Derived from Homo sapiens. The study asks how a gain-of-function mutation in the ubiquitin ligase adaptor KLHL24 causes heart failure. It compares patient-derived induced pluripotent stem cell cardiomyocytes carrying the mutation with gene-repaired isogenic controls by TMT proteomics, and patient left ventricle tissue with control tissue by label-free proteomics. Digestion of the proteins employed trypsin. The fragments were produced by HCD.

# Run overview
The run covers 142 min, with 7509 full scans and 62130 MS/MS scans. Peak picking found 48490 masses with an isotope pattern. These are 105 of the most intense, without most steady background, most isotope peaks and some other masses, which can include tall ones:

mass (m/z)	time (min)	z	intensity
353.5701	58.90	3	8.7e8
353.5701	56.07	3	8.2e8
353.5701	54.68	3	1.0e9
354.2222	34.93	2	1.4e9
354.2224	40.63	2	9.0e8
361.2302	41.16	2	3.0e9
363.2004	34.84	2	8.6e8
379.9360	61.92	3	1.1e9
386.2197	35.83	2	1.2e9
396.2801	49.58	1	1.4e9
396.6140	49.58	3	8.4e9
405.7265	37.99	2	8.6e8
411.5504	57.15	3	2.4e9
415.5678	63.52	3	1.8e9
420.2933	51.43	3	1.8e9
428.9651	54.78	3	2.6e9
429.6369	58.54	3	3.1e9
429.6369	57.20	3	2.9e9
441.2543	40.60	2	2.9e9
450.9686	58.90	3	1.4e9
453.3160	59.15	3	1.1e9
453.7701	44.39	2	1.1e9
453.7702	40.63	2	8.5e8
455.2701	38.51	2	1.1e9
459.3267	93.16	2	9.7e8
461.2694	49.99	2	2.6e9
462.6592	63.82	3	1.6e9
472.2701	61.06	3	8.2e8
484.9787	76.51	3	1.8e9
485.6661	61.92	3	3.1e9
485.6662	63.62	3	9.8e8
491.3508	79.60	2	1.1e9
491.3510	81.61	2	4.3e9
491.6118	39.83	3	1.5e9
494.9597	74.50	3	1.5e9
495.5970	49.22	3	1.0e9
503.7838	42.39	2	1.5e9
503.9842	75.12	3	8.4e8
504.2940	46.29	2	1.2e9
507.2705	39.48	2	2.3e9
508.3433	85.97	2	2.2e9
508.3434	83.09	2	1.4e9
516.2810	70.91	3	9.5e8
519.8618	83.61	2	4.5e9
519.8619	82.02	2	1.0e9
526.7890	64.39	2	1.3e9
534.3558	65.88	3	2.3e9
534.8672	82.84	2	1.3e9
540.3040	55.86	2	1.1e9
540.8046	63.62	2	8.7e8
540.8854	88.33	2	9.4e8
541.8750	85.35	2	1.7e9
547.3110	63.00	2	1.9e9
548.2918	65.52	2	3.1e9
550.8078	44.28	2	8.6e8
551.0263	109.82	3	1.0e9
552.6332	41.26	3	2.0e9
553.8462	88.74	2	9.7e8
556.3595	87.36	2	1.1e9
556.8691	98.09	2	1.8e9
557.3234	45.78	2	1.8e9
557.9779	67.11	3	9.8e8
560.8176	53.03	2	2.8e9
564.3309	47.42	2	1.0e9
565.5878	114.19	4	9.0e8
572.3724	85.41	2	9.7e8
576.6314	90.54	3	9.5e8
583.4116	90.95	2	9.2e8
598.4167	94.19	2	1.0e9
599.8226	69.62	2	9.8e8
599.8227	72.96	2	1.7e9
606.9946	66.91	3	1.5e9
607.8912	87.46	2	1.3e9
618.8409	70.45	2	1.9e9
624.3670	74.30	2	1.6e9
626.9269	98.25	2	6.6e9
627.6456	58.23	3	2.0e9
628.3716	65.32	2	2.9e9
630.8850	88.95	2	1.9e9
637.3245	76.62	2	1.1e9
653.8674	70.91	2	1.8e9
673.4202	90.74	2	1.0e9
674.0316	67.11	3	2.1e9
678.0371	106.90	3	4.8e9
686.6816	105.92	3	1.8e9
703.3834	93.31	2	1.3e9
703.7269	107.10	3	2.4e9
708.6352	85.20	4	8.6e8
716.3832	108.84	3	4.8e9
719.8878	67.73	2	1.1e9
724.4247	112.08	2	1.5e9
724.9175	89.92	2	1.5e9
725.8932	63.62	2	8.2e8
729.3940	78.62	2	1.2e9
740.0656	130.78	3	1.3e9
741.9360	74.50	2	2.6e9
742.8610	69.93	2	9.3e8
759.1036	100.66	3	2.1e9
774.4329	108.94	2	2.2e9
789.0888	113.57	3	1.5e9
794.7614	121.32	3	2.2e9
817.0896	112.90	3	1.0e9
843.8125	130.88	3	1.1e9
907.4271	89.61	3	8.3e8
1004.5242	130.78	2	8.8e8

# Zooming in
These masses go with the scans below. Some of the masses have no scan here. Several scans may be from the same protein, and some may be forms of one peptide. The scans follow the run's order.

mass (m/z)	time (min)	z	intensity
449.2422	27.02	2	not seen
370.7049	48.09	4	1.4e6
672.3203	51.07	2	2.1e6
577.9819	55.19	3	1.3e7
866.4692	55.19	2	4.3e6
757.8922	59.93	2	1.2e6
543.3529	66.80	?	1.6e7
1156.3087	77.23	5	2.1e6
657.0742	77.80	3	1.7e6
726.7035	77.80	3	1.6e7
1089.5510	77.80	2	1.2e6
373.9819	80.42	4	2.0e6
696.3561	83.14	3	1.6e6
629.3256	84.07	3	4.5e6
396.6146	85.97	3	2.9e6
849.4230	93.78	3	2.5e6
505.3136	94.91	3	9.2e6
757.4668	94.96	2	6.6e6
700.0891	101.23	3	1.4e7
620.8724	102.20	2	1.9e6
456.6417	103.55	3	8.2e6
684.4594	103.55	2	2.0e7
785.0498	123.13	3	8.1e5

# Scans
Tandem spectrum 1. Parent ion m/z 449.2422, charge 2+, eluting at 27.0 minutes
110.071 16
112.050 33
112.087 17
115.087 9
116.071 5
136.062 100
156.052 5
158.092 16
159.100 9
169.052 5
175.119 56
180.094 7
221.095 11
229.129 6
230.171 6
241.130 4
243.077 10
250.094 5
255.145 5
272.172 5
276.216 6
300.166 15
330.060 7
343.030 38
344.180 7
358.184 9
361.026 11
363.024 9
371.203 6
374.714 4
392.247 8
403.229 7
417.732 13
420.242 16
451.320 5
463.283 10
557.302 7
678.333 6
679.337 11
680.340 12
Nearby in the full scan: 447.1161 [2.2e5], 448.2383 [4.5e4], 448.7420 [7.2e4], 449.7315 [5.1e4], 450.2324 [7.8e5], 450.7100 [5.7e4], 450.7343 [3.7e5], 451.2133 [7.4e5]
Assignment: no reliable match

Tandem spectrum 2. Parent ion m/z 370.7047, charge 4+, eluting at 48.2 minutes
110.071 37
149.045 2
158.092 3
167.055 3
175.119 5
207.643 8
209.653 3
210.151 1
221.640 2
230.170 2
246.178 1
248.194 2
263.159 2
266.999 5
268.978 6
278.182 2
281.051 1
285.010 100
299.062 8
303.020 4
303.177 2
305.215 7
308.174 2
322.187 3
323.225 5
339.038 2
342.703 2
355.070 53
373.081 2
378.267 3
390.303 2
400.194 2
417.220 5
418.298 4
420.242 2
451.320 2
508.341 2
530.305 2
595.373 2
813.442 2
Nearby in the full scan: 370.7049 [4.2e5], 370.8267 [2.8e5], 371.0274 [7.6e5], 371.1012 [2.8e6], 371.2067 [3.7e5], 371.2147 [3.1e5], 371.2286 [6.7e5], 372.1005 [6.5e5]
Assignment: [TMTpro]-LHEEHINAGR [99%]
Interpreted peaks: y1 = 175.119 | y3 = 303.177 | y4 = 417.220 | y5 = 530.305 | b1 = 418.298 | b2 2+ = 278.182 | b3 2+ = 342.703 | b4 = 813.442 | y1-NH3 = 158.092 | y4-NH3 = 400.194 | a1 = 390.303 | immonium H = 110.071 | intact tag = 305.215

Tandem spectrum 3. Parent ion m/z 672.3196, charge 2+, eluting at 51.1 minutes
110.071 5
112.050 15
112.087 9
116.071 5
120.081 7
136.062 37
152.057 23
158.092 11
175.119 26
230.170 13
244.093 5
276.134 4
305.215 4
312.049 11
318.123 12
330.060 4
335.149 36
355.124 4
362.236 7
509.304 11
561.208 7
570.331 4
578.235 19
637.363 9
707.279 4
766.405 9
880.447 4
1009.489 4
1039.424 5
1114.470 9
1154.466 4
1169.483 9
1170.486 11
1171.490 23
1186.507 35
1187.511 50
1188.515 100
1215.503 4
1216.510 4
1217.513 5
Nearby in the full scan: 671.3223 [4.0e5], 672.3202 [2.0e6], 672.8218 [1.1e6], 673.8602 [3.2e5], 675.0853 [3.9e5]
Assignment: [TMTpro]-GFQENEC[Carbamidomethyl]R [99%]
Interpreted peaks: y1 = 175.119 | y2 = 335.149 | y4 = 578.235 | y5 = 707.279 | b1 = 362.236 | b2 = 509.304 | b3 = 637.363 | b4 = 766.405 | b5 = 880.447 | b6 = 1009.489 | y1-NH3 = 158.092 | y2-NH3 = 318.123 | y4-NH3 = 561.208 | immonium R-NH3 = 112.087 | immonium F = 120.081 | intact tag = 305.215

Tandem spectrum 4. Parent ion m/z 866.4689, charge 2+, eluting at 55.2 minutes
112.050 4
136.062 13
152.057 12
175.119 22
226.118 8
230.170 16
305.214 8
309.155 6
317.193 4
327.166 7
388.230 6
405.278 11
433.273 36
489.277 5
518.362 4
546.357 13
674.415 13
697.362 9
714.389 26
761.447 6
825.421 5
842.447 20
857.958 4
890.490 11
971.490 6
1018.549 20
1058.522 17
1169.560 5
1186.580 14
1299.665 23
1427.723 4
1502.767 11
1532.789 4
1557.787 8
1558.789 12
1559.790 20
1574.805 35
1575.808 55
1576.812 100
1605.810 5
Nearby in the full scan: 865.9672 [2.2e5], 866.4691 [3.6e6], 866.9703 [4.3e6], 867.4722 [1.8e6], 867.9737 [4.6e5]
Assignment: [TMTpro]-QLQSEQPQTAAAR [99%]
Interpreted peaks: y1 = 175.119 | y3 = 317.193 | y4 = 388.230 | y5 = 489.277 | y7 = 714.389 | y8 = 842.447 | y9 = 971.490 | y10 = 1058.522 | y11 = 1186.580 | y12 = 1299.665 | b1 = 433.273 | b2 = 546.357 | b3 = 674.415 | b4 = 761.447 | b5 = 890.490 | b6 = 1018.549 | y7-NH3 = 697.362 | y8-NH3 = 825.421 | y11-NH3 = 1169.560 | a1 = 405.278 | a2 = 518.362 | prec-NH3 2+ = 857.958 | internal-QP = 226.118 | internal-PQT-H2O = 309.155 | internal-PQT = 327.166 | intact tag = 305.214

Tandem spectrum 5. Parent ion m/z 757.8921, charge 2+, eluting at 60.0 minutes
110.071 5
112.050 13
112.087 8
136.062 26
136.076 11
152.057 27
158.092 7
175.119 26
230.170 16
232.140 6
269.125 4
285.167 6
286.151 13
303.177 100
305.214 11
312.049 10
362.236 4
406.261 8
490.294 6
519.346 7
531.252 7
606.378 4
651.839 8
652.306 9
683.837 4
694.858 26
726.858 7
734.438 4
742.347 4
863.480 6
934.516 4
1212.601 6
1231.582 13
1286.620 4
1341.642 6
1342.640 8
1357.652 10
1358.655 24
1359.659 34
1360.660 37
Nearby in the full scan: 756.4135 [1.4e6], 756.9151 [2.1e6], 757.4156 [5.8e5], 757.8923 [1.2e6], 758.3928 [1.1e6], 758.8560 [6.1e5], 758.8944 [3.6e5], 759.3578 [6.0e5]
Assignment: [TMTpro]-TISQEAYDQR [99%]
Interpreted peaks: y1 = 175.119 | y2 = 303.177 | y5 = 652.306 | b1 = 406.261 | b2 = 519.346 | b3 = 606.378 | b4 = 734.438 | b5 = 863.480 | b6 = 934.516 | b8 = 1212.601 | y1-NH3 = 158.092 | y2-H2O = 285.167 | y2-NH3 = 286.151 | immonium R-NH3 = 112.087 | immonium Y = 136.076 | intact tag = 305.214

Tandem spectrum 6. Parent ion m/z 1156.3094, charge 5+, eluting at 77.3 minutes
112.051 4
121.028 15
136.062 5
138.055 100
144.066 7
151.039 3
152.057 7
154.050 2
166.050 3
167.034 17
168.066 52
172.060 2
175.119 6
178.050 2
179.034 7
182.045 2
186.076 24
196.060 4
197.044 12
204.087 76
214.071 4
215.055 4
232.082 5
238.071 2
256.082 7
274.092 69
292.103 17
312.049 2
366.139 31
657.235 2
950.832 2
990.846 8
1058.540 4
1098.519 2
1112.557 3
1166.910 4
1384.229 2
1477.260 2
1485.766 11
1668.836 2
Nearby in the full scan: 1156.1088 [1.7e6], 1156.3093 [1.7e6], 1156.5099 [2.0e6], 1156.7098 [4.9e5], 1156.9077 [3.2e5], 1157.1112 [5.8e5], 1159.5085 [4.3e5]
Assignment: unidentified

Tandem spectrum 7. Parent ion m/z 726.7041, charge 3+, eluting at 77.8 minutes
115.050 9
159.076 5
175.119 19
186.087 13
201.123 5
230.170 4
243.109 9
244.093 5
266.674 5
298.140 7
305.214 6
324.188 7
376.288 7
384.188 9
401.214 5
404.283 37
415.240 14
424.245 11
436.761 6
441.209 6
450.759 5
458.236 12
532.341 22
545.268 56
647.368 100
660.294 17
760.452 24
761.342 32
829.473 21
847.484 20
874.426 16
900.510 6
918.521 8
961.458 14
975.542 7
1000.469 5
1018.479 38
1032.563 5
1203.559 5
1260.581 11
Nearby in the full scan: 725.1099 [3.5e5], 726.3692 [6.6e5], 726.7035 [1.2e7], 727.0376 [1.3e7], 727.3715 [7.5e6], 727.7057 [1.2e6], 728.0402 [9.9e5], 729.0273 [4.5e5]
Assignment: [TMTpro]-VQDLSAGGQGSLTDSGPER [99%]
Interpreted peaks: y1 = 175.119 | y3 = 401.214 | y4 = 458.236 | y5 = 545.268 | y6 = 660.294 | y7 = 761.342 | y8 = 874.426 | y9 = 961.458 | y10 = 1018.479 | y12 = 1203.559 | y13 = 1260.581 | b1 = 404.283 | b2 = 532.341 | b3 = 647.368 | b4 = 760.452 | b5 = 847.484 | b6 = 918.521 | b7 = 975.542 | b8 = 1032.563 | y3-NH3 = 384.188 | y4-NH3 = 441.209 | y10-H2O = 1000.469 | b5-H2O = 829.473 | b6-H2O = 900.510 | a1 = 376.288 | internal-GG = 115.050 | internal-SA = 159.076 | internal-GQ = 186.087 | internal-LS = 201.123 | internal-GGQ = 243.109 | internal-QD = 244.093 | intact tag = 305.214

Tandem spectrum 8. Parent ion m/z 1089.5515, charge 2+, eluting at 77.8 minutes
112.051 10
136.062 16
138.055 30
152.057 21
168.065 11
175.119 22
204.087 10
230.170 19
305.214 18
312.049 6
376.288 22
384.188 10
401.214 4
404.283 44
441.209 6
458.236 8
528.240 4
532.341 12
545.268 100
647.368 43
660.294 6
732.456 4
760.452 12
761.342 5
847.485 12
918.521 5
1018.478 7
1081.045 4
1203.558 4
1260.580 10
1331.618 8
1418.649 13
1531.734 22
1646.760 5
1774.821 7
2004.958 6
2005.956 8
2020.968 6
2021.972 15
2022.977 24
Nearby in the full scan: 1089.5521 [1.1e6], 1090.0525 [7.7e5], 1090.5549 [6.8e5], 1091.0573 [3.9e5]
The same neutral mass as scan 7, at another charge and at about the same time. The peaks in common include that scan's y3, y4, y5, y6, y7, y10, y12 and y13.
Assignment: [TMTpro]-VQDLSAGGQGSLTDSGPER [99%]
Interpreted peaks: y1 = 175.119 | y3 = 401.214 | y4 = 458.236 | y5 = 545.268 | y6 = 660.294 | y7 = 761.342 | y10 = 1018.478 | y12 = 1203.558 | y13 = 1260.580 | y14 = 1331.618 | y15 = 1418.649 | y16 = 1531.734 | y17 = 1646.760 | y18 = 1774.821 | b1 = 404.283 | b2 = 532.341 | b3 = 647.368 | b4 = 760.452 | b5 = 847.485 | b6 = 918.521 | y3-NH3 = 384.188 | y4-NH3 = 441.209 | y5-NH3 = 528.240 | a1 = 376.288 | a4 = 732.456 | prec-NH3 2+ = 1081.045 | intact tag = 305.214

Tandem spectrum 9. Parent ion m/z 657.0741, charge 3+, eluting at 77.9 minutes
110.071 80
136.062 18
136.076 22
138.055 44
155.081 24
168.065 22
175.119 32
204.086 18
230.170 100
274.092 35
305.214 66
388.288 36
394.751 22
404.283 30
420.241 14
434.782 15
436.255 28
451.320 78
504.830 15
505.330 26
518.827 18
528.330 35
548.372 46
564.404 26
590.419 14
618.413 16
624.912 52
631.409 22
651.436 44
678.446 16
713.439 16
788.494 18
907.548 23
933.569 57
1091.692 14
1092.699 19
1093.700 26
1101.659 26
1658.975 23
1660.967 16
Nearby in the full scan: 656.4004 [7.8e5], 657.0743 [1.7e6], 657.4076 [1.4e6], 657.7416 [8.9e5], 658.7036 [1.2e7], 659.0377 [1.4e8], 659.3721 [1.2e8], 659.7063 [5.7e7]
Assignment: [TMTpro]-MK[TMTpro]PAPGTGGLK[TMTpro] [99%]
Interpreted peaks: y1 = 451.320 | y2 = 564.404 | y4 = 678.446 | y7 = 933.569 | y9 = 1101.659 | b1 = 436.255 | b2 2+ = 434.782 | b4 2+ = 518.827 | intact tag = 305.214

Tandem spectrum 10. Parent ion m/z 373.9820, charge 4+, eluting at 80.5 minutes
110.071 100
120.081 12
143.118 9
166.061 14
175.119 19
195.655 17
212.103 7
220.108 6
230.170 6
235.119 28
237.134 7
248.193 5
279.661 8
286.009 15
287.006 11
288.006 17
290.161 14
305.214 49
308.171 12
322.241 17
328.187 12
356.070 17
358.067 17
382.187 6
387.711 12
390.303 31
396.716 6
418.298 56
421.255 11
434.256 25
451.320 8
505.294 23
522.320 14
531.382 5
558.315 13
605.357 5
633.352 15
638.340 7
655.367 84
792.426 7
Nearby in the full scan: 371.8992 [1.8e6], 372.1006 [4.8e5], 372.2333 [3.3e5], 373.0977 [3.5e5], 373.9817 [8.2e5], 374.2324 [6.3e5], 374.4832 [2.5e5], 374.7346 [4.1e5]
Assignment: [TMTpro]-IIAVHPHFVR [99%]
Interpreted peaks: y1 = 175.119 | y3 = 421.255 | y4 = 558.315 | y4 2+ = 279.661 | y5 = 655.367 | y5 2+ = 328.187 | y6 = 792.426 | y6 2+ = 396.716 | b1 = 418.298 | b2 = 531.382 | y5-NH3 = 638.340 | a1 = 390.303 | internal-HP = 235.119 | internal-VH = 237.134 | internal-AVH = 308.171 | internal-PHF = 382.187 | immonium H = 110.071 | immonium F = 120.081 | intact tag = 305.214

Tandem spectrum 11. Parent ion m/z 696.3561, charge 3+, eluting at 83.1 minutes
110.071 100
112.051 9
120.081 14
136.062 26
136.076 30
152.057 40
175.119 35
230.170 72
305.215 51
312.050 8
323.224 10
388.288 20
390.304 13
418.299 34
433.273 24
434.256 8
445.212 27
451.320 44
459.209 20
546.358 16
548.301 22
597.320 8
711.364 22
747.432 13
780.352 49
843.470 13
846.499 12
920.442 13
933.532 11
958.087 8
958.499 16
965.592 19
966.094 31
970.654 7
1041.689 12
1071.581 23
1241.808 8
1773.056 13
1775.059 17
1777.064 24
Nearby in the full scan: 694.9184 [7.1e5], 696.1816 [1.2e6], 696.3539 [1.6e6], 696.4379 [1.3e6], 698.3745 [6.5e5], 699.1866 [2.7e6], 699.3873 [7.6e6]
Assignment: [TMTpro]-MDNDHVIDATLTGGPAR [90%]
Interpreted peaks: y1 = 175.119 | y9 = 843.470 | y10 = 958.499 | y11 = 1071.581 | b4 = 780.352 | b5 2+ = 459.209 | immonium H = 110.071 | intact tag = 305.215

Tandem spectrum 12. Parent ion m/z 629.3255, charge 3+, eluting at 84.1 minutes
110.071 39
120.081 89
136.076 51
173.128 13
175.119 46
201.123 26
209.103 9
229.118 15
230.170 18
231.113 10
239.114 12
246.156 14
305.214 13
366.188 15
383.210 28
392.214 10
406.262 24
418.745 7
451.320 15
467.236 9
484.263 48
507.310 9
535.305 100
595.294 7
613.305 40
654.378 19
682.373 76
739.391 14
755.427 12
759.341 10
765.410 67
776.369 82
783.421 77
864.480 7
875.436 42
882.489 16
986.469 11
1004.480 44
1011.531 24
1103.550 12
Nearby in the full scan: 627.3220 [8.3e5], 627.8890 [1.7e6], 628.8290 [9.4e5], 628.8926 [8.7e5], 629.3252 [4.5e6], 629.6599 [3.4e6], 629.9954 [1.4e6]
Assignment: [TMTpro]-TEFTVEVYETHAR [99%]
Interpreted peaks: y1 = 175.119 | y2 = 246.156 | y4 = 484.263 | y5 = 613.305 | y6 = 776.369 | y7 = 875.436 | y8 = 1004.480 | y9 = 1103.550 | b1 = 406.262 | b2 = 535.305 | b3 = 682.373 | b4 = 783.421 | b5 = 882.489 | b6 = 1011.531 | y3-NH3 = 366.188 | y4-NH3 = 467.236 | y5-H2O = 595.294 | y6-NH3 = 759.341 | y8-H2O = 986.469 | b4-H2O = 765.410 | b5-H2O = 864.480 | a2 = 507.310 | a3 = 654.378 | a4 = 755.427 | internal-TV-CO = 173.128 | internal-TV = 201.123 | internal-HA = 209.103 | internal-VE = 229.118 | internal-TH = 239.114 | immonium H = 110.071 | immonium F = 120.081 | immonium Y = 136.076 | intact tag = 305.214

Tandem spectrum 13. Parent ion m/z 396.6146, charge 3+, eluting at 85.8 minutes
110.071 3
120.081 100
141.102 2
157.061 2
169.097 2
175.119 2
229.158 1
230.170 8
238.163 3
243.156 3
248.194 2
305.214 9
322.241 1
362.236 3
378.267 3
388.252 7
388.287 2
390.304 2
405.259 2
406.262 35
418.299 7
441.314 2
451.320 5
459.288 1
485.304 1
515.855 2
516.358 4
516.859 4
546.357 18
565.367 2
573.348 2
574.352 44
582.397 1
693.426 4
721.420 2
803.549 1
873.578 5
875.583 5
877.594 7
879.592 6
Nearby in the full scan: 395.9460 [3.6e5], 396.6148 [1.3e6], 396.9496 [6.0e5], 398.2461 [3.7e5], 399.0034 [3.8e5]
Assignment: not identified

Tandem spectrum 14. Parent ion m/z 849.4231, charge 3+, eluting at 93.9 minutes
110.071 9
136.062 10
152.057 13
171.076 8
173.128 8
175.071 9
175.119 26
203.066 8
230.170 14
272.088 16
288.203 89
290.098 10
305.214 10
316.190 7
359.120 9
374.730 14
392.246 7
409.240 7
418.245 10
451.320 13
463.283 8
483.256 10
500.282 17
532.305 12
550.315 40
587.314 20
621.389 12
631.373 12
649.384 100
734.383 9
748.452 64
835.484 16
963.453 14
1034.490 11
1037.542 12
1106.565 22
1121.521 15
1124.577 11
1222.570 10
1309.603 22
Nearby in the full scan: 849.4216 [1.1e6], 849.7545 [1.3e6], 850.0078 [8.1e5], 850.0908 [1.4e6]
Assignment: [TMTpro]-SASVVSSDSISTSADNFSPDLR [99%]
Interpreted peaks: y1 = 175.119 | y2 = 288.203 | y4 = 500.282 | y5 = 587.314 | y6 = 734.383 | y8 = 963.453 | y9 = 1034.490 | y10 = 1121.521 | y11 = 1222.570 | y12 = 1309.603 | b1 = 392.246 | b2 = 463.283 | b3 = 550.315 | b4 = 649.384 | b5 = 748.452 | b6 = 835.484 | b8 = 1037.542 | b9 = 1124.577 | y4-NH3 = 483.256 | b3-H2O = 532.305 | b4-H2O = 631.373 | b9-H2O = 1106.565 | a4 = 621.389 | internal-SS = 175.071 | internal-SD = 203.066 | internal-SSD-H2O = 272.088 | internal-SSD = 290.098 | intact tag = 305.214

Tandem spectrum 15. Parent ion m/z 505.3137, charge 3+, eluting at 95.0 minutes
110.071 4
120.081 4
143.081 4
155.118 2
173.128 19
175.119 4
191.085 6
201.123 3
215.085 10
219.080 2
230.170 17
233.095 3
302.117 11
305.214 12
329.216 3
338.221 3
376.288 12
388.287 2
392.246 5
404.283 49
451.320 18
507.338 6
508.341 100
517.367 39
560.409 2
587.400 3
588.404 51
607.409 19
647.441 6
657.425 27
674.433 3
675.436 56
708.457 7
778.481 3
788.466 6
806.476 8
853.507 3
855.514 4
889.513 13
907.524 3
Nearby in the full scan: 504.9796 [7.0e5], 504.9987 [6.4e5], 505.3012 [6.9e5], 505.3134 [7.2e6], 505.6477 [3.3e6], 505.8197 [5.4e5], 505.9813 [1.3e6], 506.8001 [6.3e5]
Assignment: [TMTpro]-VIASMTVGK[TMTpro] [99%]
Interpreted peaks: y1 = 451.320 | y2 = 508.341 | y3 = 607.409 | y4 = 708.457 | b1 = 404.283 | b2 = 517.367 | b3 = 588.404 | b4 = 675.436 | b5 = 806.476 | b6 = 907.524 | b4-H2O = 657.425 | b5-H2O = 788.466 | b6-H2O = 889.513 | a1 = 376.288 | a3 = 560.409 | a4 = 647.441 | a5 = 778.481 | internal-TV-CO = 173.128 | internal-SM-CO = 191.085 | internal-TV = 201.123 | internal-MT-H2O = 215.085 | internal-SM = 219.080 | internal-MT = 233.095 | intact tag = 305.214

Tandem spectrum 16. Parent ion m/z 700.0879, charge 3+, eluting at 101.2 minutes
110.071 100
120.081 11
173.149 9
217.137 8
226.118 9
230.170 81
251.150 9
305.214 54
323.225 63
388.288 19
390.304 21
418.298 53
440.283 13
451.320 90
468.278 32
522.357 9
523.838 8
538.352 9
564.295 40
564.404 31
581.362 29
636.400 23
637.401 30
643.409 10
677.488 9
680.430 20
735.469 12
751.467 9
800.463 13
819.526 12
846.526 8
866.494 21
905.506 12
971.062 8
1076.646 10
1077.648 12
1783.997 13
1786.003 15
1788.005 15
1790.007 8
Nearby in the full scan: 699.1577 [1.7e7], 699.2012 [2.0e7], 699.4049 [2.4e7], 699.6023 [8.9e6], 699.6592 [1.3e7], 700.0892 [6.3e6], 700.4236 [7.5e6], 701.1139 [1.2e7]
Assignment: [TMTpro]-YLVADK[TMTpro]YWK[TMTpro] [99%]
Interpreted peaks: y1 = 451.320 | y2 = 637.401 | y3 = 800.463 | b1 = 468.278 | b2 = 581.362 | b3 = 680.430 | b4 = 751.467 | b5 = 866.494 | a1 = 440.283 | intact tag = 305.214

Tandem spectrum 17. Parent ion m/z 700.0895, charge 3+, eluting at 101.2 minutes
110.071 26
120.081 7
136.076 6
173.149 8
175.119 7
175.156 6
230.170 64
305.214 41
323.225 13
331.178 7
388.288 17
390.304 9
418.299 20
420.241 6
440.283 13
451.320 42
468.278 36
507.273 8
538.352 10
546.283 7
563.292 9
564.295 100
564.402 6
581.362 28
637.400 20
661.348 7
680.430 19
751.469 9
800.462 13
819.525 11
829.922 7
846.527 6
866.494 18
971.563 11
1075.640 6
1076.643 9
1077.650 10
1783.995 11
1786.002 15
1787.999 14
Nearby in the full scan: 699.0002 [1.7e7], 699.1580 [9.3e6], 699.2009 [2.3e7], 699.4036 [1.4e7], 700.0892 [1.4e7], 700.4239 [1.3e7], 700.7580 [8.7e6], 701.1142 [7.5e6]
Same precursor as scan 16 and at about the same time. Recurring here: that scan's b1, b2, b3, b4, b5, y1, y2 and y3.
Assignment: [TMTpro]-YLVADK[TMTpro]YWK[TMTpro] [99%]
Interpreted peaks: y1 = 451.320 | y2 = 637.400 | y3 = 800.462 | b1 = 468.278 | b2 = 581.362 | b3 = 680.430 | b4 = 751.469 | b5 = 866.494 | a1 = 440.283 | immonium Y = 136.076 | intact tag = 305.214

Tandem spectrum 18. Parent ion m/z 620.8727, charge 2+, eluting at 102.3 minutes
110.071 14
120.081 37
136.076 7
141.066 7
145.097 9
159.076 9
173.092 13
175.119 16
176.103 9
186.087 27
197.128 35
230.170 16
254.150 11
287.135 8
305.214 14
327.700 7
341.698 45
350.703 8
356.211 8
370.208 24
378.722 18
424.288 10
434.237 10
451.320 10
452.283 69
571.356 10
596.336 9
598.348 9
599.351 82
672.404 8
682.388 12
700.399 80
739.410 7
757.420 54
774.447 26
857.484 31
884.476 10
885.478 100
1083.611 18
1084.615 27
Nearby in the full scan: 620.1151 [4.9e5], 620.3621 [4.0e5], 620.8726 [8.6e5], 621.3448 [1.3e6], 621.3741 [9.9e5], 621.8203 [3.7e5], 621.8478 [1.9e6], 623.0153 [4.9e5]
Assignment: [TMTpro]-AYGPLFLR [90%]
Interpreted peaks: y1 = 175.119 | b3 = 596.336 | immonium F = 120.081 | immonium Y = 136.076 | intact tag = 305.214

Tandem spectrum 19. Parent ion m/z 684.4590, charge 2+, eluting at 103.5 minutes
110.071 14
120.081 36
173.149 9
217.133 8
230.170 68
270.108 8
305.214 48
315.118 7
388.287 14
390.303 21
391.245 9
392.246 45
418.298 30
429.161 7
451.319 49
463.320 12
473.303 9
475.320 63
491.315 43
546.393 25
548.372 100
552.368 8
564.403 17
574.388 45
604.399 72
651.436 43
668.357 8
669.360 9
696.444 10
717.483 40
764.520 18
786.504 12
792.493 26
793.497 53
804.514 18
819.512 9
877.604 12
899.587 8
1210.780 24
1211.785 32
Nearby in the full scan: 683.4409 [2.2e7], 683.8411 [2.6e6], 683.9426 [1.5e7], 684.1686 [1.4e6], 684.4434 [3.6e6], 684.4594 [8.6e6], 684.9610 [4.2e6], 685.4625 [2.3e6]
Assignment: [TMTpro]-SVLISLK[TMTpro] [85%] or [TMTpro]-SVIISIK[TMTpro] [10%]
I/L variants: identical fragment masses.
Interpreted peaks under the best match: y1 = 451.319 | y2 = 564.403 | y3 = 651.436 | y4 = 764.520 | y5 = 877.604 | b1 = 392.246 | b2 = 491.315 | b3 = 604.399 | b4 = 717.483 | b5 = 804.514 | y2-H2O = 546.393 | b2-H2O = 473.303 | b5-H2O = 786.504 | b6-H2O = 899.587 | a2 = 463.320 | intact tag = 305.214

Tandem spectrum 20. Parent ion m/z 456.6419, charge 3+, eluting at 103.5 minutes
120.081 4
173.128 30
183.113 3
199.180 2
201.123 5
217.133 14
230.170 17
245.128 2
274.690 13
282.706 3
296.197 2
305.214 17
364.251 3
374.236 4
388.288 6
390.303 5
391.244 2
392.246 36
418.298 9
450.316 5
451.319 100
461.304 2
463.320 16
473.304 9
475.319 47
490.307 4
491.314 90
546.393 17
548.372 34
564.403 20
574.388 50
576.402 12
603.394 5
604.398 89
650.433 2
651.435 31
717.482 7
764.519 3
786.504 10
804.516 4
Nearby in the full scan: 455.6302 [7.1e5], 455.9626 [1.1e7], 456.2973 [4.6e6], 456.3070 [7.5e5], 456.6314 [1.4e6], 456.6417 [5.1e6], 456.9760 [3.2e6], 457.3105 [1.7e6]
The same neutral mass as scan 19, in a different charge state and at about the same time. Recurring here: scan 19's b2, b3, b4, b5, y1, y2, y3 and y4.
Assignment: [TMTpro]-SVLISLK[TMTpro] [85%] or [TMTpro]-SVIISIK[TMTpro] [10%]
I/L variants: identical fragment masses.
Interpreted peaks under the best match: y1 = 451.319 | y2 = 564.403 | y2 2+ = 282.706 | y3 = 651.435 | y4 = 764.519 | b1 = 392.246 | b2 = 491.314 | b3 = 604.398 | b4 = 717.482 | b5 = 804.516 | y2-H2O = 546.393 | b2-H2O = 473.304 | b5-H2O = 786.504 | a1 = 364.251 | a2 = 463.320 | a3 = 576.402 | internal-IS-CO = 173.128 | internal-IS-H2O = 183.113 | internal-IS = 201.123 | intact tag = 305.214

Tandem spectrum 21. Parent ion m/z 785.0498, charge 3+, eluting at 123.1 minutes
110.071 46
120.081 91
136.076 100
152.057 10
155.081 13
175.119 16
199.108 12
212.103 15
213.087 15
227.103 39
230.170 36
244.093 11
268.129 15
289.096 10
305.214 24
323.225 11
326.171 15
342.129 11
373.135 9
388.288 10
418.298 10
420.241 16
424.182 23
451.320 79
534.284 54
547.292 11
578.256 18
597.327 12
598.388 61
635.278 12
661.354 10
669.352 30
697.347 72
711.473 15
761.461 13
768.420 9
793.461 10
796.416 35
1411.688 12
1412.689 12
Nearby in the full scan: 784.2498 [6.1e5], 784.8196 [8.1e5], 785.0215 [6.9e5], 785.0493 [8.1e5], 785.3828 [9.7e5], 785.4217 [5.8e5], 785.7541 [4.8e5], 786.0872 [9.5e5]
Assignment: [Acetyl]-AGPGPGPGDPDEQYDFLFK[TMTpro] [60%]
Interpreted peaks: y1 = 451.320 | y2 = 598.388 | y3 = 711.473 | b3 = 268.129 | internal-GPG = 212.103 | internal-PDE = 342.129 | internal-DEQ = 373.135 | internal-PGPGD = 424.182 | immonium F = 120.081 | immonium Y = 136.076 | intact tag = 305.214

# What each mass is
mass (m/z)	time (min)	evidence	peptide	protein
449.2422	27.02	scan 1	unknown	-
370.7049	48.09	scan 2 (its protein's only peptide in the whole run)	[TMTpro]-LHEEHINAGR	STX17 (rests on one peptide)
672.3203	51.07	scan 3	[TMTpro]-GFQENEC[Carbamidomethyl]R	VPS41
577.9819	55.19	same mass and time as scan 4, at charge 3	[TMTpro]-QLQSEQPQTAAAR	ATP6V1H
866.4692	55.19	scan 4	[TMTpro]-QLQSEQPQTAAAR	ATP6V1H
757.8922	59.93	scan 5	[TMTpro]-TISQEAYDQR	TBCB
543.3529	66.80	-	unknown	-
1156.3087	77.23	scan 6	unknown	-
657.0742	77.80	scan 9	[TMTpro]-MK[TMTpro]PAPGTGGLK[TMTpro]	LENG8
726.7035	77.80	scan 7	[TMTpro]-VQDLSAGGQGSLTDSGPER	TXLNA
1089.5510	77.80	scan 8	[TMTpro]-VQDLSAGGQGSLTDSGPER	TXLNA
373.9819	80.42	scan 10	[TMTpro]-IIAVHPHFVR	VPS41
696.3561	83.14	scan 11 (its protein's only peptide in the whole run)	[TMTpro]-MDNDHVIDATLTGGPAR	KMT2C (rests on one peptide)
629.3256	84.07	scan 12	[TMTpro]-TEFTVEVYETHAR	LENG8
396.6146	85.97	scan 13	unknown	-
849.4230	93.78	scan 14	[TMTpro]-SASVVSSDSISTSADNFSPDLR	MTMR2
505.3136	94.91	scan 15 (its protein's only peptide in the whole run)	[TMTpro]-VIASMTVGK[TMTpro]	AP1B1 (rests on one peptide)
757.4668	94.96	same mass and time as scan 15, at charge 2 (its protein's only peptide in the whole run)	[TMTpro]-VIASMTVGK[TMTpro]	AP1B1 (rests on one peptide)
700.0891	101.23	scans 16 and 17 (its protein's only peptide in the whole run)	[TMTpro]-YLVADK[TMTpro]YWK[TMTpro]	PRCP (rests on one peptide)
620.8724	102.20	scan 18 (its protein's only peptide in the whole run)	[TMTpro]-AYGPLFLR	MXRA8 (rests on one peptide)
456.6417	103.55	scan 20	[TMTpro]-SVLISLK[TMTpro]	CLTA (or a close relative)
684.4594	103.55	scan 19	[TMTpro]-SVLISLK[TMTpro]	CLTA (or a close relative)
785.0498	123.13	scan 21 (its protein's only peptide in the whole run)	[Acetyl]-AGPGPGPGDPDEQYDFLFK[TMTpro] (uncertain)	RAB43, if the peptide is right (rests on one peptide)

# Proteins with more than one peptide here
- Scans 3 and 10: 2 peptides of Vacuolar protein sorting-associated protein 41 homolog (VPS41, P49754). These scans cover residues 129-138 and 326-333 of its 854 residues.
- Scans 9 and 12: 2 peptides of Leukocyte receptor cluster member 8 (LENG8, Q96PV6). These scans cover residues 225-235 and 617-629 of its 800 residues.